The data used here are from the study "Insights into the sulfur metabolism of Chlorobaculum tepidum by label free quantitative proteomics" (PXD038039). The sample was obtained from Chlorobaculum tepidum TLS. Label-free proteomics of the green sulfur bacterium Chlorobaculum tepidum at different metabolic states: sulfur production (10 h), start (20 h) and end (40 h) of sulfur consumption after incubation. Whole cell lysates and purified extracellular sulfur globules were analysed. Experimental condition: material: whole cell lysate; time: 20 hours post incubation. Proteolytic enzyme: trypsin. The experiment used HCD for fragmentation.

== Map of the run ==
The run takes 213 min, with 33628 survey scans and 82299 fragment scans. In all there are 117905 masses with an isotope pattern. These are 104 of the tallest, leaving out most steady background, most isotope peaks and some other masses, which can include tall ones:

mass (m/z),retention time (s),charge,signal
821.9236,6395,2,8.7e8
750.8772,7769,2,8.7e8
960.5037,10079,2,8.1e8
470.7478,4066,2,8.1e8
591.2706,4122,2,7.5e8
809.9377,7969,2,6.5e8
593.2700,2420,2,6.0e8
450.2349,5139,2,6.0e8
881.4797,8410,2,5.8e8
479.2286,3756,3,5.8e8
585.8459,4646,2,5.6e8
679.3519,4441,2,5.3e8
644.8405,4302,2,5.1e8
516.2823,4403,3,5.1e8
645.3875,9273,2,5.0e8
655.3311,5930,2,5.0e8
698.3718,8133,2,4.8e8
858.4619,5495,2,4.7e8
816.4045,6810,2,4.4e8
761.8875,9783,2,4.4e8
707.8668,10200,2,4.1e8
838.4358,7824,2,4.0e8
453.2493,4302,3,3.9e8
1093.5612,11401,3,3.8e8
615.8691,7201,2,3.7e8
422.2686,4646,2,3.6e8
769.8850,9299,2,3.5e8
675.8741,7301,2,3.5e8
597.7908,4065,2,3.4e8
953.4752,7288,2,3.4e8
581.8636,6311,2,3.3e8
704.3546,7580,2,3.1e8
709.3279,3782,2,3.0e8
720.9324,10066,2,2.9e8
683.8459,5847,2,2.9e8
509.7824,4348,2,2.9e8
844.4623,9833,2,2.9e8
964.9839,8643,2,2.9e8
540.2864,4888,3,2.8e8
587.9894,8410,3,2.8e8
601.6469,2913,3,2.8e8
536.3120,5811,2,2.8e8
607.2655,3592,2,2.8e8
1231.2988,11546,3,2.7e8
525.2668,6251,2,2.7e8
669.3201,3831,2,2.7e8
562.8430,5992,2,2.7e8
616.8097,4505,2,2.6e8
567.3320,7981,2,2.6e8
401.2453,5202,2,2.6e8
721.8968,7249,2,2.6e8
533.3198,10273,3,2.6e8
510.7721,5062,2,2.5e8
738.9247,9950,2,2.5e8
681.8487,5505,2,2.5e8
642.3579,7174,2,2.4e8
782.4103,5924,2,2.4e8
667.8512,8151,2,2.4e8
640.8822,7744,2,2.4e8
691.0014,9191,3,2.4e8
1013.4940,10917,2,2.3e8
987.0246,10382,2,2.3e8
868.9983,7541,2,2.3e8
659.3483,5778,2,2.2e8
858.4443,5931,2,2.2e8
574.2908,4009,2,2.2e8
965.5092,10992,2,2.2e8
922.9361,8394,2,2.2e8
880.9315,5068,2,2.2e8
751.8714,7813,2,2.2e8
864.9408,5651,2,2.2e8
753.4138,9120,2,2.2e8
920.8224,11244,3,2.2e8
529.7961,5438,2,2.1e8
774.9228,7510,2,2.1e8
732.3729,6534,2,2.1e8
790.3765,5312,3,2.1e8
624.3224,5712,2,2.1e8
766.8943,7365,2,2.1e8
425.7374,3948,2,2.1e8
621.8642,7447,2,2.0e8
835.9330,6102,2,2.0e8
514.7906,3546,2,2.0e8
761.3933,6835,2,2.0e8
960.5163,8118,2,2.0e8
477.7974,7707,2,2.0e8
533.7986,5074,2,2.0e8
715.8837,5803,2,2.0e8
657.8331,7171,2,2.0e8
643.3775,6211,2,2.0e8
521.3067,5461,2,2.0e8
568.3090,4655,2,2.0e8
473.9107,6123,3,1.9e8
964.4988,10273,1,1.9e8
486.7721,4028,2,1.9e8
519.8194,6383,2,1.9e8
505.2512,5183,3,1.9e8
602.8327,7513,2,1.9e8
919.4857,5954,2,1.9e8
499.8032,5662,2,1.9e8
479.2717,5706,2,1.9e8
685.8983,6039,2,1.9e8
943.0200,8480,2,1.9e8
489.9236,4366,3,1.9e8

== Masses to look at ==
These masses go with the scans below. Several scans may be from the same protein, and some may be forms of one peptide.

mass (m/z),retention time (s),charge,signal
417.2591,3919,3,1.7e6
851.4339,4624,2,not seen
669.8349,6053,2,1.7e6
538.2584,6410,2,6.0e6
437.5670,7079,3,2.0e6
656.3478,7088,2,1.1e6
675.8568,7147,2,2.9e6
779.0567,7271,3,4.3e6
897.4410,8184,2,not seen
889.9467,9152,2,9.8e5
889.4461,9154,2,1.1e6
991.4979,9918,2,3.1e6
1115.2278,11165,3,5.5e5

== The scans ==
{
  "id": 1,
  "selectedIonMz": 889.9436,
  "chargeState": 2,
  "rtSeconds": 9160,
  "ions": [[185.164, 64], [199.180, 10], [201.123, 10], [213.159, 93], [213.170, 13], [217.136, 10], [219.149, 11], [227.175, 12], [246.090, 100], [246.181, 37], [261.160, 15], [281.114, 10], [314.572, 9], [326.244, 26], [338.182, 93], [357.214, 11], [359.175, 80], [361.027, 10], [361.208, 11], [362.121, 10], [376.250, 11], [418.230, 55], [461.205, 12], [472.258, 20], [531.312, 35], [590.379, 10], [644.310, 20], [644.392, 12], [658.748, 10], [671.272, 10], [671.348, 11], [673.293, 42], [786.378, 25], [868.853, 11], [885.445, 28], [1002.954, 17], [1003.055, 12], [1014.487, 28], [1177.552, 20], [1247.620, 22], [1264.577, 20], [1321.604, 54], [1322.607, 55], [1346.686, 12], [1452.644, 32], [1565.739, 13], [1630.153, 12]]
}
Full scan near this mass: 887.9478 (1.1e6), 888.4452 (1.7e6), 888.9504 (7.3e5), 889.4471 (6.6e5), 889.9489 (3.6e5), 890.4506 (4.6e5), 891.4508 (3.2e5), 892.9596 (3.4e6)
Peak assignments: y2 at 338.182 | b2 at 213.159 | a2 at 185.164 | y11 isotope at 1322.607 | y11 at 1321.604 | y5 at 673.293 | y12 at 1452.644 | y7 at 885.445 | y8 at 1014.487 | b3 at 326.244 | y6 at 786.378 | y10 at 1264.577 | y9 at 1177.552 | y13 at 1565.739 | internal LL at 227.175 | internal LL-CO at 199.180
Match: VLLMGSYEVLGYDYR via the M+1 peak (0.99)
From: Chlorobiumquinone synthase BchC related protein (CT1197, Q8KD57)

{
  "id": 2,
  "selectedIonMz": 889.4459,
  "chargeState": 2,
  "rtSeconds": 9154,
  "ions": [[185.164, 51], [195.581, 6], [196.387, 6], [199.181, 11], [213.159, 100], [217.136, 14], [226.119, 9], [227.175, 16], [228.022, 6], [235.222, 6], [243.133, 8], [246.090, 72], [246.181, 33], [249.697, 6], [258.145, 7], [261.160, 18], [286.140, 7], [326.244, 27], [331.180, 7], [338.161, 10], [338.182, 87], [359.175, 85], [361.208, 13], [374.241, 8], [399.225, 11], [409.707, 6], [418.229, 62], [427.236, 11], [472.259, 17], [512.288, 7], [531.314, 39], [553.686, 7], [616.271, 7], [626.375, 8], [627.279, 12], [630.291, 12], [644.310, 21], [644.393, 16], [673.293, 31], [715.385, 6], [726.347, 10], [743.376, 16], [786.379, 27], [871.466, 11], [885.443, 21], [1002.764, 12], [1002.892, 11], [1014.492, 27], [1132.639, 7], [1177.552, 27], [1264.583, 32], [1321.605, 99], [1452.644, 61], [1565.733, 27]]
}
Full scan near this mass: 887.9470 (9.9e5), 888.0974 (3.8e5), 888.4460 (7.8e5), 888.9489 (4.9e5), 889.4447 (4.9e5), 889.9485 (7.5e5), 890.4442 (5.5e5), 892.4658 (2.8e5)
Peak assignments: b2 at 213.159 | y11 at 1321.605 | y2 at 338.182 | y12 at 1452.644 | a2 at 185.164 | y10 at 1264.583 | y5 at 673.293 | y8 at 1014.492 | y13 at 1565.733 | y6 at 786.379 | b3 at 326.244 | y9 at 1177.552 | y7 at 885.443 | internal LL at 227.175 | internal LL-CO at 199.181 | internal EVLG at 399.225 | y4 at 616.271
Match: VLLMGSYEVLGYDYR (0.99)
From: Chlorobiumquinone synthase BchC related protein (CT1197, Q8KD57)

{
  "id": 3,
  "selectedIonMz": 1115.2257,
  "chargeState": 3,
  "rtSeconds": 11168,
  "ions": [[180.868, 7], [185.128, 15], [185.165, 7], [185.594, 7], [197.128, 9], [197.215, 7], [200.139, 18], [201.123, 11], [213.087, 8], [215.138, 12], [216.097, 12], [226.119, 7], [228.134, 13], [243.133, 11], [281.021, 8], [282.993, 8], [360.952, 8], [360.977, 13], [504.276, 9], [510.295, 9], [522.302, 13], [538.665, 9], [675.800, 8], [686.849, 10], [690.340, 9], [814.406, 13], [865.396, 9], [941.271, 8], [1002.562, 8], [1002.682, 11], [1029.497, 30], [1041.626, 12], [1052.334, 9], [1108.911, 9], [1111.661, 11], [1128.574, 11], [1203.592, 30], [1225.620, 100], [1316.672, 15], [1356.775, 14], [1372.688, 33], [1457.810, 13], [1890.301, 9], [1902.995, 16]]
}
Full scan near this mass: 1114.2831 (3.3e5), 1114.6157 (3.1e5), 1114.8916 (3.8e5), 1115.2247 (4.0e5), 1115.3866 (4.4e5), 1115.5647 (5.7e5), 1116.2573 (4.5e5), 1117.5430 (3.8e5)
Peak assignments: y10 at 1225.620 | y11 at 1372.688 | y8 at 1029.497 | b2 at 185.128 | y4 at 522.302 | y6 at 814.406 | y9 at 1128.574 | y11++ at 686.849 | b5-H2O at 510.295
Match: ALLETEAFETEKFFTNVFPVSQYELAYR via the M+1 peak (0.90)
From: Chlorobiumquinone synthase BchC related protein (CT1197, Q8KD57)

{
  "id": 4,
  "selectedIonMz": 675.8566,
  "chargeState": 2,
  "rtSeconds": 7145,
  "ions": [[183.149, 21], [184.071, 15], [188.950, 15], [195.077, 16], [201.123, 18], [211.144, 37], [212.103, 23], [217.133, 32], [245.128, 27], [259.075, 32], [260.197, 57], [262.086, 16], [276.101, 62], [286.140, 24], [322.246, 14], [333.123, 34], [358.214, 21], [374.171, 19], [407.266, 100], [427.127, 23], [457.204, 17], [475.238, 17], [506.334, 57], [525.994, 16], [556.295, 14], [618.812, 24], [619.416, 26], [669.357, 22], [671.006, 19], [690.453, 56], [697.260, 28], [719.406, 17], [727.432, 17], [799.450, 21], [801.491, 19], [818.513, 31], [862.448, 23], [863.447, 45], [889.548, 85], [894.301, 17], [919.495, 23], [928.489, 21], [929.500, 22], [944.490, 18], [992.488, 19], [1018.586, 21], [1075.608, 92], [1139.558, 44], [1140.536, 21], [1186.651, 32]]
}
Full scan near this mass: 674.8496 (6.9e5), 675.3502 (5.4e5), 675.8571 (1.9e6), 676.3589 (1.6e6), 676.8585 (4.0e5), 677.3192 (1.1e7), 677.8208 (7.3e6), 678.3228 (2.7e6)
Peak assignments: y3 at 407.266 | y10 at 1075.608 | y8 at 889.548 | b2 at 276.101 | y4 at 506.334 | y2 at 260.197 | y6 at 690.453 | b3 at 333.123 | y11-NH3 at 1186.651 | b2-NH3 at 259.075 | y7 at 818.513 | y5 at 619.416 | b2-CH4SO at 212.103 | y9 at 1018.586 | y7-NH3 at 801.491
Match: M[Oxidation]QGEAQALVFLK (0.99)
From: Chlorobiumquinone synthase BchC related protein (CT1197, Q8KD57)

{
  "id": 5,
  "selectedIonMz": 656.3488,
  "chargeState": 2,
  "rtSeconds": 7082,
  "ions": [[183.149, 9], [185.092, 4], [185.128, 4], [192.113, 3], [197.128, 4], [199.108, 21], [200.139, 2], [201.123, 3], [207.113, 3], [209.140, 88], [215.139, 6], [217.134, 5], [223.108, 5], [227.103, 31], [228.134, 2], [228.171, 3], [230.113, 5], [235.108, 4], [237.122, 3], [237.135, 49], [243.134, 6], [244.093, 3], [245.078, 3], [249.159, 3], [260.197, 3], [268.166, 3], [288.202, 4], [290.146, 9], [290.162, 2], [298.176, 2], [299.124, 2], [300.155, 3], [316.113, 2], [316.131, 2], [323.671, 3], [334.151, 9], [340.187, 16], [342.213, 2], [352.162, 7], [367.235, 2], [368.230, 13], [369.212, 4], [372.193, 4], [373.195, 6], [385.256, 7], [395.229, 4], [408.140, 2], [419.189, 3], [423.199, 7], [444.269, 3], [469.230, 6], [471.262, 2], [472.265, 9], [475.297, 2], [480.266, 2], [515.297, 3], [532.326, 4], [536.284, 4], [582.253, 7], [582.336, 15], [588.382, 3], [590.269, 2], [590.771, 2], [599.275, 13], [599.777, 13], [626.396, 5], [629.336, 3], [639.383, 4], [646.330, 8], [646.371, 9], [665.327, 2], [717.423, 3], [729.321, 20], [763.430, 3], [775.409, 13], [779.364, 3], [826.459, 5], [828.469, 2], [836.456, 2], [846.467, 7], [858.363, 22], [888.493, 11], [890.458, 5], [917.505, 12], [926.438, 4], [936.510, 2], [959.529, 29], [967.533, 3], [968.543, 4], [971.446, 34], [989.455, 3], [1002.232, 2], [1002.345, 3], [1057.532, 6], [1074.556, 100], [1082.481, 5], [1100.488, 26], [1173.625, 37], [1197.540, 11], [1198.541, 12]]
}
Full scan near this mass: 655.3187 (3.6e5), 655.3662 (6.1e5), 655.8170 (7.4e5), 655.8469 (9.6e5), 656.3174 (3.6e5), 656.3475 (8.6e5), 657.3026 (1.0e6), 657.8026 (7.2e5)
Peak assignments: y9 at 1074.556 | a2 at 209.140 | b2 at 237.135 | y10 at 1173.625 | y8 at 959.529 | y6 at 775.409 | y3-NH3 at 368.230 | y7 at 888.493 | b3-H2O at 334.151 | y5 at 646.371 | y3 at 385.256 | b3 at 352.162 | b4 at 423.199 | y9-NH3 at 1057.532 | internal LE-CO at 215.139 | internal LE at 243.134 | y4 at 532.326 | b8 at 926.438 | b5 at 536.284 | internal AL at 185.128 | y2 at 288.202 | internal DAL at 300.155 | y5-NH3 at 629.336 | y4-NH3 at 515.297 | b7 at 779.364 | internal EN at 244.093 | y8-H2O++ at 471.262 | b6 at 665.327 | y8++ at 480.266
Match: HVDALENFPLR via the M+1 peak (0.99)
From: Chlorobiumquinone synthase BchC related protein (CT1197, Q8KD57)

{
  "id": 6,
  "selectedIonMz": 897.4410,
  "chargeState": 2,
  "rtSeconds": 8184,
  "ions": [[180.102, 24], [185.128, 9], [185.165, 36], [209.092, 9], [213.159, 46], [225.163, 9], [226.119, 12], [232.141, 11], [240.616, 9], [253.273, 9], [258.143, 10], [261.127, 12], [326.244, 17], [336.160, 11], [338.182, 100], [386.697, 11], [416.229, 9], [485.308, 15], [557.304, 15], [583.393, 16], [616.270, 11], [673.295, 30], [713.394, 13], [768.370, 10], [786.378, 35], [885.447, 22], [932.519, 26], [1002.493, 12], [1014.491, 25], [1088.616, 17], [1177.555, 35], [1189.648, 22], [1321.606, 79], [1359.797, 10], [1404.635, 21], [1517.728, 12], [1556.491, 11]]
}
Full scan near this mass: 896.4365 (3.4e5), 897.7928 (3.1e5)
Against scan 2, the neutral mass is about 15.99 Da heavier. Shared peaks include scan 2's y2, y4, y5, y6, y7, y8, y9 and y11.
Peak assignments: y2 at 338.182 | y11 at 1321.606 | b2 at 213.159 | a2 at 185.165 | y6 at 786.378 | y9 at 1177.555 | y5 at 673.295 | y8 at 1014.491 | y7 at 885.447 | y12-CH4SO at 1404.635 | b3 at 326.244 | y13-CH4SO at 1517.728 | internal LM[Oxidation] at 261.127 | y4 at 616.270 | y6-H2O at 768.370
Match: VLLM[Oxidation]GSYEVLGYDYR (0.99)
From: Chlorobiumquinone synthase BchC related protein (CT1197, Q8KD57)

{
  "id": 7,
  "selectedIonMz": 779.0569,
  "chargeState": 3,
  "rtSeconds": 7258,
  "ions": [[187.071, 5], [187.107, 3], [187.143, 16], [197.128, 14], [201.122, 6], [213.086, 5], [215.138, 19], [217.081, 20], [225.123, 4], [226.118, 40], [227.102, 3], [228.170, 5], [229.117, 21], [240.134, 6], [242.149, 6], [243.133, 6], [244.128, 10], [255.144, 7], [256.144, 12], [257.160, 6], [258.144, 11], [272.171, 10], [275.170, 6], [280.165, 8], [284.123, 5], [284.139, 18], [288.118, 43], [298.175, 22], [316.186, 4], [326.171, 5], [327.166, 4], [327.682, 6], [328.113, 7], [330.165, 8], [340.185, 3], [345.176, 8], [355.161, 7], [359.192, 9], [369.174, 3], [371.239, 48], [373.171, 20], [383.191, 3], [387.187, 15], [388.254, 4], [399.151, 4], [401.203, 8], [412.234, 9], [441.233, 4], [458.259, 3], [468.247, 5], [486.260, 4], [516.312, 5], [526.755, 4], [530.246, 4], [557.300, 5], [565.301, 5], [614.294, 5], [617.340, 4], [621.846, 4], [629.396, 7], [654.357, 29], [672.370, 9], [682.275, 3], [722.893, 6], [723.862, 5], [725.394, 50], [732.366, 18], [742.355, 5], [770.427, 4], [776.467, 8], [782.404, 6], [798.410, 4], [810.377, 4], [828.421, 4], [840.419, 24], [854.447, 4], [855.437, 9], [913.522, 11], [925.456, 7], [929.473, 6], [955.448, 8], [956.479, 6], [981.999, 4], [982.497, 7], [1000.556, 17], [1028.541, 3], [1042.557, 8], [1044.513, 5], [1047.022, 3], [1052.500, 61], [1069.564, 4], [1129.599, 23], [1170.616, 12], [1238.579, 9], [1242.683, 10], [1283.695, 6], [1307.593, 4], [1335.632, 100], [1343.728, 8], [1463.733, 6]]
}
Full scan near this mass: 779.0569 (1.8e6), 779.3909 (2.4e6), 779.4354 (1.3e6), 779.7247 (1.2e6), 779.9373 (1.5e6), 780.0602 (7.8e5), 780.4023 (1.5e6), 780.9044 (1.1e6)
Peak assignments: y12 at 1335.632 | y10 at 1052.500 | y7 at 725.394 | y3 at 371.239 | internal TDA at 288.118 | b3-H2O at 226.118 | y6 at 654.357 | y8 at 840.419 | internal VE at 229.117 | b4 at 373.171 | internal TD at 217.081 | internal IT at 215.138 | internal PW at 284.139 | y13++ at 732.366 | internal IT-CO at 187.143 | internal TDAV at 387.187 | internal VP at 197.128 | internal PW-CO at 256.144 | b3 at 244.128 | y2 at 272.171 | y11 at 1238.579 | internal KPW at 412.234 | internal ITDA at 401.203 | internal ITD at 330.165 | y9 at 955.448 | a4 at 345.176 | b18++ at 925.456 | y18++ isotope at 982.497 | internal PDD at 328.113 | b4-H2O at 355.161 | y2-NH3 at 255.144 | y13 at 1463.733 | internal EI at 243.133 | y6++ at 327.682 | internal VE-CO at 201.122 | internal APA at 240.134 | y5 at 557.300 | internal VK at 228.170 | internal DAP at 284.123 | internal PD at 213.086 | internal DA at 187.071 | b5-H2O at 468.247 | b5 at 486.260 | y10++ at 526.755 | internal PDDA at 399.151 | internal EI-H2O at 225.123 | y18++ at 981.999 | a5 at 458.259 | internal PADV at 383.191 | internal SV at 187.107
Match: GSVEITDAVKPWPDDAPADVPR (0.99)
From: Uncharacterized protein (CT0059, Q8KGA9)

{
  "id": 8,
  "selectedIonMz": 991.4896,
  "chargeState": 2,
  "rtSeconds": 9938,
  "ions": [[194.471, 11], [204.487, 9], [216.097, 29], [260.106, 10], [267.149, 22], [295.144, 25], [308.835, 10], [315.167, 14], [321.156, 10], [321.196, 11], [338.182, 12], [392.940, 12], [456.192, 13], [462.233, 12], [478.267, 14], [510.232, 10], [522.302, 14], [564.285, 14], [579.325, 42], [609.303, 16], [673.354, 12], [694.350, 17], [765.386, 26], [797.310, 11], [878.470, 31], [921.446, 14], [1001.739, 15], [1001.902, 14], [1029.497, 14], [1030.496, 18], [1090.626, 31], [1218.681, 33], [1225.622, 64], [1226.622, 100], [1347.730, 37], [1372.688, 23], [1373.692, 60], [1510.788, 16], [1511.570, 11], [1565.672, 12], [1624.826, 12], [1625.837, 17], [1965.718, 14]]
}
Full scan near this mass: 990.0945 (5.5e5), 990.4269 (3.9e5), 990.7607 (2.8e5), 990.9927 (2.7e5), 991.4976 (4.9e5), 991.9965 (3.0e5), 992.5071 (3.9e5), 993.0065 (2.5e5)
Peak assignments: y10 isotope at 1226.622 | y10 at 1225.622 | y11 isotope at 1373.692 | b2 at 295.144 | y11 at 1372.688 | a2 at 267.149 | y8 isotope at 1030.496 | b5 at 609.303 | internal TNV at 315.167 | y4 at 522.302 | y8 at 1029.497 | internal FTNV at 462.233 | y2 at 338.182 | y2-NH3 at 321.156 | b4 at 510.232
Match: FFTNVFPVSQYELAYR via the M+1 peak (0.65); else FFTNVFPVSQ[Deamidated]YELAYR (0.15); else another sequence or form (0.20)
From: Chlorobiumquinone synthase BchC related protein (CT1197, Q8KD57), if the peptide is right

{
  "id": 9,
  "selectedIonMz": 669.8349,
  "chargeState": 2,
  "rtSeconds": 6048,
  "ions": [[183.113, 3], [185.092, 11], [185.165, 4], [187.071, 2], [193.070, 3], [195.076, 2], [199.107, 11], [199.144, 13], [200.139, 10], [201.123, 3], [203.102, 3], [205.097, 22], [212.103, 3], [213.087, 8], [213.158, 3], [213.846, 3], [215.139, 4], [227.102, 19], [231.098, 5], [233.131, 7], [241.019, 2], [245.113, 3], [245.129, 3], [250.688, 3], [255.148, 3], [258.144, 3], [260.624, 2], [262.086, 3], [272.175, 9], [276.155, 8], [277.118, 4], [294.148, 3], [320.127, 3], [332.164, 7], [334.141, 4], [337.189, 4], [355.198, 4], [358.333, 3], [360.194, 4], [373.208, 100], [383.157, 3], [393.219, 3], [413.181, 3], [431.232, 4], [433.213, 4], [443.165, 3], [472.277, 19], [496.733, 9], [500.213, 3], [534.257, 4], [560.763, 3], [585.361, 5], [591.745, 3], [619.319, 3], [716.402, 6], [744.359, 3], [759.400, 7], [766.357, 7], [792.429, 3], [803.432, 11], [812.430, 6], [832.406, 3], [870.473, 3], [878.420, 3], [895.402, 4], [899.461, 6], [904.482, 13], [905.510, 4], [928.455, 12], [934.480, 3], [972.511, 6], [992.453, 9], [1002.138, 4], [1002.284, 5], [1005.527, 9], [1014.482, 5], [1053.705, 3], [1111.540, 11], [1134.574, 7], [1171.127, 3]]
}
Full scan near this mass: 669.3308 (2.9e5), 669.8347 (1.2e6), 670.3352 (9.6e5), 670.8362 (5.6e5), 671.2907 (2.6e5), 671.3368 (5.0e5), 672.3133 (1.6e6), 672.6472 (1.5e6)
Peak assignments: y3 at 373.208 | b2 at 205.097 | y4 at 472.277 | y8 at 904.482 | y7 at 803.432 | y9 at 1005.527 | y2 at 276.155 | y10 at 1134.574 | internal SMI at 332.164 | y6 at 716.402 | y5 at 585.361 | internal TSMI at 433.213 | b3 at 334.141 | internal SMIV at 431.232 | y3-H2O at 355.198 | internal TSM at 320.127 | y7-H2O++ at 393.219 | y2-H2O at 258.144
Match: GFETTSMIVPEK (0.99)
From: Uncharacterized protein (CT0059, Q8KGA9)

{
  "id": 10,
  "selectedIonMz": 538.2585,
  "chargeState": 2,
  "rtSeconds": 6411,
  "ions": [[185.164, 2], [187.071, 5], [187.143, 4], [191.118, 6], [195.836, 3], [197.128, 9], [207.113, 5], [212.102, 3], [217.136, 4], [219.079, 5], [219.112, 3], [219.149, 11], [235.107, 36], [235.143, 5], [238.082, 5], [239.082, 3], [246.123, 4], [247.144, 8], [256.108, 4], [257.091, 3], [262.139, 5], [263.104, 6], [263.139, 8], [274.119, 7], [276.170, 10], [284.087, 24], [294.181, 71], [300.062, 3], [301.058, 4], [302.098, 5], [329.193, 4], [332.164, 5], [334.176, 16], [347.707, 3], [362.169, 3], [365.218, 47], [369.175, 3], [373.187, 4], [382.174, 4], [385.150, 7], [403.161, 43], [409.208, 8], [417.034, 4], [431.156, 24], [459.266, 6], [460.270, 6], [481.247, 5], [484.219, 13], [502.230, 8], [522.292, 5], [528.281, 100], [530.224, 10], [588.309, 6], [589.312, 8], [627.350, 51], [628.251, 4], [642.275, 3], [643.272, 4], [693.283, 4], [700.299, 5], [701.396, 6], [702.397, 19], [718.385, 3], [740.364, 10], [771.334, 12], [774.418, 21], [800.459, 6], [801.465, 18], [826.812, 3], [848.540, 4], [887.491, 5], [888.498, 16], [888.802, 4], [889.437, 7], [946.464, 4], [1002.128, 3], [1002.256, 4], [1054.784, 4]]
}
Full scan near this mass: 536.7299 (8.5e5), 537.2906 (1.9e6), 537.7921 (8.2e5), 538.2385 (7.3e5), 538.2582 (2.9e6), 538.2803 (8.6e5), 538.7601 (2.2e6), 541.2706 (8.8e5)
Peak assignments: y4 at 528.281 | y2 at 294.181 | y5 at 627.350 | y3 at 365.218 | internal YA at 235.107 | b4-H2O at 431.156 | b3-H2O at 284.087 | y6 at 774.418 | internal VYA at 334.176 | internal FV-CO at 219.149 | b5-H2O at 530.224 | y2-H2O at 276.170 | internal VY at 263.139 | internal FV at 247.144 | y7 at 889.437 | internal AF-CO at 191.118 | internal DF at 263.104 | internal FVYA at 481.247 | internal VY-CO at 235.143 | b3 at 302.098 | b2 at 187.071 | internal YA-CO at 207.113 | y8 at 946.464 | internal YAF at 382.174 | b6-H2O at 693.283 | internal DFV at 362.169 | internal AF at 219.112
Match: EGDFVYAFK (0.99)
From: Chlorobiumquinone synthase BchC related protein (CT1197, Q8KD57)
Likely co-fragmented peptide: WSVIENGLR [z=2] - b2 at 274.119 | b3 at 373.187 | y4 at 459.266 | y5 at 588.309 | y6 at 701.396 | y7 at 800.459 | y8 at 887.491

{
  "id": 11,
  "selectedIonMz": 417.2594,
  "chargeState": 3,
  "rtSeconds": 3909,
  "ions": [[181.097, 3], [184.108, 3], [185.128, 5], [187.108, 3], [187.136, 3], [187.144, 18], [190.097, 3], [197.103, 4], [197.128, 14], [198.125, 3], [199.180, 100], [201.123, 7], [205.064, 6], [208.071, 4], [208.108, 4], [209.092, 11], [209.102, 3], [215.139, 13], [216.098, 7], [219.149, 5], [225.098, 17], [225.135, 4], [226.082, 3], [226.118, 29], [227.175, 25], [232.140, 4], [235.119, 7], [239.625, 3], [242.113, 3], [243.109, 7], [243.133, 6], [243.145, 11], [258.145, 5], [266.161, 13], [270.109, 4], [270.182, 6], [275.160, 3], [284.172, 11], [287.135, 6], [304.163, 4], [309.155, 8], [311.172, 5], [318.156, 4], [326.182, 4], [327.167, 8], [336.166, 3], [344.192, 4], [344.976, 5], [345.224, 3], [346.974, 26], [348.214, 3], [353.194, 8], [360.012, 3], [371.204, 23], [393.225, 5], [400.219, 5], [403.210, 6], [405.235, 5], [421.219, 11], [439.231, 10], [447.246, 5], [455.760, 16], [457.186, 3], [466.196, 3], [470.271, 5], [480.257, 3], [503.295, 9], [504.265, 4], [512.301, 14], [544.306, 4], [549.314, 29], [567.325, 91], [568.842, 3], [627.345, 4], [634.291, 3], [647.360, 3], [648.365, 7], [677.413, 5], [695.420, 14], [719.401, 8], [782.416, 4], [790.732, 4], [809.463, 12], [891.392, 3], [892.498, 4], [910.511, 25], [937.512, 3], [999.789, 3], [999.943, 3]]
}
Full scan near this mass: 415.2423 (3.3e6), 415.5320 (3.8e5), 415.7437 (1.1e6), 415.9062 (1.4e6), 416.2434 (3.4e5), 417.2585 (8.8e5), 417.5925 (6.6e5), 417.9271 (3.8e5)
Peak assignments: a2 at 199.180 | y5 at 567.325 | y5-H2O at 549.314 | b2 at 227.175 | y8 at 910.511 | y3 at 371.204 | internal LT-CO at 187.144 | internal SH at 225.098 | y8++ at 455.760 | internal PV at 197.128 | y6 at 695.420 | y9++ at 512.301 | y2-H2O at 266.161 | internal LT at 215.139 | y7 at 809.463 | internal PVSH at 421.219 | internal NK at 243.145 | y2 at 284.172 | y9-H2O++ at 503.295 | y3-H2O at 353.194 | internal TN at 216.098 | y4 at 470.271 | y8-NH3++ at 447.246 | y6-H2O at 677.413 | y7++ at 405.235 | internal TNK-H2O at 326.182 | internal SH-CO at 197.103 | y8-H2O at 892.498 | internal TNK at 344.192 | internal VS at 187.108 | y5-H2O++ at 275.160 | y10++ at 568.842 | y6++ at 348.214
Match: LLLTNKPVSHK (0.99)
From: Chlorobiumquinone synthase BchC related protein (CT1197, Q8KD57)

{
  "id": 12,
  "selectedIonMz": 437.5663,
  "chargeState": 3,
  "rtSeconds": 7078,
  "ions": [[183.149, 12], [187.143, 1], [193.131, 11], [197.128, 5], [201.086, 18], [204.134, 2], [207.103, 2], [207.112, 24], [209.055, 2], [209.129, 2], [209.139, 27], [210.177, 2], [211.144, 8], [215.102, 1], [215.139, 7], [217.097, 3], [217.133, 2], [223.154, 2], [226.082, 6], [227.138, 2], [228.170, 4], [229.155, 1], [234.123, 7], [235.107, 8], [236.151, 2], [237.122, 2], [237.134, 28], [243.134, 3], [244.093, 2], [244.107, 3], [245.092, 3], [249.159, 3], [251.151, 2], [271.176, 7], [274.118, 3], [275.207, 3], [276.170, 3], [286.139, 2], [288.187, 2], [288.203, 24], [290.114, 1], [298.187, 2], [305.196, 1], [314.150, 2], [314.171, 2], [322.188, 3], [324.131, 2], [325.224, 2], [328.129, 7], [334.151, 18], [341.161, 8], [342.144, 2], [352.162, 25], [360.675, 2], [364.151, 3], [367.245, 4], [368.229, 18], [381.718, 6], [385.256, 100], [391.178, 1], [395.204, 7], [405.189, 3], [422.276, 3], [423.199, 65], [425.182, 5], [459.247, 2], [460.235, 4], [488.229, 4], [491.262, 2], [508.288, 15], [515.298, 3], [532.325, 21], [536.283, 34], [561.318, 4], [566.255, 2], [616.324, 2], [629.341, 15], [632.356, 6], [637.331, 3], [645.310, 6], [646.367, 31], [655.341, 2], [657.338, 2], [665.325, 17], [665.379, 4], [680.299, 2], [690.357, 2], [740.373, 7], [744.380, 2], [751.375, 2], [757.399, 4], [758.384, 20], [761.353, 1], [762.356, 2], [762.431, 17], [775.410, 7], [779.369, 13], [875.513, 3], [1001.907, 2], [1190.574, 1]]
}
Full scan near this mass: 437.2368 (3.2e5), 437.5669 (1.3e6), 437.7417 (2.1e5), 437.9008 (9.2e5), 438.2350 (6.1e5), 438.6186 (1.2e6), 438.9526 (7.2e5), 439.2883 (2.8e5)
Peak assignments: y3 at 385.256 | b4 at 423.199 | b5 at 536.283 | y5 at 646.367 | b2 at 237.134 | a2 at 209.139 | b3 at 352.162 | y2 at 288.203 | y4 at 532.325 | y6-NH3 at 758.384 | b3-H2O at 334.151 | y3-NH3 at 368.229 | b6 at 665.325 | y5-NH3 at 629.341 | a5 at 508.288 | b7 at 779.369 | internal PL-CO at 183.149 | y3++ at 193.131 | internal PL at 211.144 | a4 at 395.204 | internal LE-CO at 215.139 | y2-NH3 at 271.176 | y6 at 775.410 | internal EN-H2O at 226.082 | y6-H2O at 757.399 | y3-H2O at 367.245 | internal LE at 243.134 | y4-NH3 at 515.298 | b4-H2O at 405.189 | a6 at 637.331 | a7 at 751.375 | internal ALE at 314.171 | internal VDA at 286.139 | internal EN at 244.093 | b7-H2O at 761.353 | internal VD at 215.102
Match: HVDALENFPLR (0.99)
From: Chlorobiumquinone synthase BchC related protein (CT1197, Q8KD57)

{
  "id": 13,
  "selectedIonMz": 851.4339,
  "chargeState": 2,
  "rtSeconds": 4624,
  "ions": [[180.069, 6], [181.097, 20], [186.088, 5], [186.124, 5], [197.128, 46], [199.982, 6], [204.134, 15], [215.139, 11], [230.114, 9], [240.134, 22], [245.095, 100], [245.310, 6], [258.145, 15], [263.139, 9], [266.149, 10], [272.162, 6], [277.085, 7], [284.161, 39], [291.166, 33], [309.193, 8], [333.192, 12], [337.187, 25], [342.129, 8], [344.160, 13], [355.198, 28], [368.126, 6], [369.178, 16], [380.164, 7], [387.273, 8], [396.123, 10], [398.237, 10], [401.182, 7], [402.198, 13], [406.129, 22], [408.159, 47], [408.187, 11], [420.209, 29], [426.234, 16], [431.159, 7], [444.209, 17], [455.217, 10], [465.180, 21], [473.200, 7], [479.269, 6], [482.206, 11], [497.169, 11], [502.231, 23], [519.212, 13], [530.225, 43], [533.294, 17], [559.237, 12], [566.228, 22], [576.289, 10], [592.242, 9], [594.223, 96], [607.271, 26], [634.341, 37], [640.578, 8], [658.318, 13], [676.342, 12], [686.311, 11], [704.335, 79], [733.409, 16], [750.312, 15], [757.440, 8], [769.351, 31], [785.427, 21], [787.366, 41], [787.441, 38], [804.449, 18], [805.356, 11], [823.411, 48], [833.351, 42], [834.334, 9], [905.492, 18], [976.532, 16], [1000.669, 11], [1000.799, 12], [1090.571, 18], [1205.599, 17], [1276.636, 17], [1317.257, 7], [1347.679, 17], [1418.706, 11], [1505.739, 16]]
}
Peak assignments: b2 at 197.128 | b3 at 284.161 | y6 at 634.341 | y3 at 291.166 | y4 at 420.209 | b4 at 355.198 | b4-H2O at 337.187 | internal VSA-H2O at 240.134 | y9 at 905.492 | y11 at 1090.571 | y8 at 804.449 | y14 at 1347.679 | y12 at 1205.599 | y5 at 533.294 | y13 at 1276.636 | y10 at 976.532 | y16 at 1505.739 | y7 at 733.409 | b5 at 426.234 | internal VSA at 258.145 | y2 at 204.134 | y4-H2O at 402.198 | y15 at 1418.706 | b3-H2O at 266.149 | a5 at 398.237 | internal SAA at 230.114 | internal TAV at 272.162 | y2-H2O at 186.124
Match: PVSAAADNATAVTIESGK (0.98)
From: Uncharacterized protein (CT0059, Q8KGA9)

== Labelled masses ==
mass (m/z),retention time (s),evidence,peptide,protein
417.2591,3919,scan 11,LLLTNKPVSHK,Chlorobiumquinone synthase BchC related protein (Q8KD57)
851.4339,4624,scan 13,PVSAAADNATAVTIESGK,Uncharacterized protein (Q8KGA9)
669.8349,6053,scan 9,GFETTSMIVPEK,Uncharacterized protein (Q8KGA9)
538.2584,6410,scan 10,EGDFVYAFK,Chlorobiumquinone synthase BchC related protein (Q8KD57)
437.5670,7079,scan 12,HVDALENFPLR,Chlorobiumquinone synthase BchC related protein (Q8KD57)
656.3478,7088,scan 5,HVDALENFPLR via the M+1 peak,Chlorobiumquinone synthase BchC related protein (Q8KD57)
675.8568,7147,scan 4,M[Oxidation]QGEAQALVFLK,Chlorobiumquinone synthase BchC related protein (Q8KD57)
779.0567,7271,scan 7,GSVEITDAVKPWPDDAPADVPR,Uncharacterized protein (Q8KGA9)
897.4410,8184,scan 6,VLLM[Oxidation]GSYEVLGYDYR,Chlorobiumquinone synthase BchC related protein (Q8KD57)
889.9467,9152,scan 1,VLLMGSYEVLGYDYR via the M+1 peak,Chlorobiumquinone synthase BchC related protein (Q8KD57)
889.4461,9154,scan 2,VLLMGSYEVLGYDYR,Chlorobiumquinone synthase BchC related protein (Q8KD57)
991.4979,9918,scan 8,FFTNVFPVSQYELAYR via the M+1 peak (uncertain),"Chlorobiumquinone synthase BchC related protein (Q8KD57), if the peptide is right"
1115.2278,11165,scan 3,ALLETEAFETEKFFTNVFPVSQYELAYR via the M+1 peak,Chlorobiumquinone synthase BchC related protein (Q8KD57)

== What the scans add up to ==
- Scans 1, 2, 3, 4, 5, 6, 10, 11 and 12: 6 peptides of Chlorobiumquinone synthase BchC related protein (CT1197, Q8KD57). These scans cover residues 1-12, 47-57, 85-93, 176-186, 236-250 and 275-302 of its 318 residues. Scan 8 may belong here too.
- Scans 7, 9 and 13: 3 peptides of Uncharacterized protein (CT0059, Q8KGA9). These scans cover residues 118-157 and 200-211 of its 244 residues.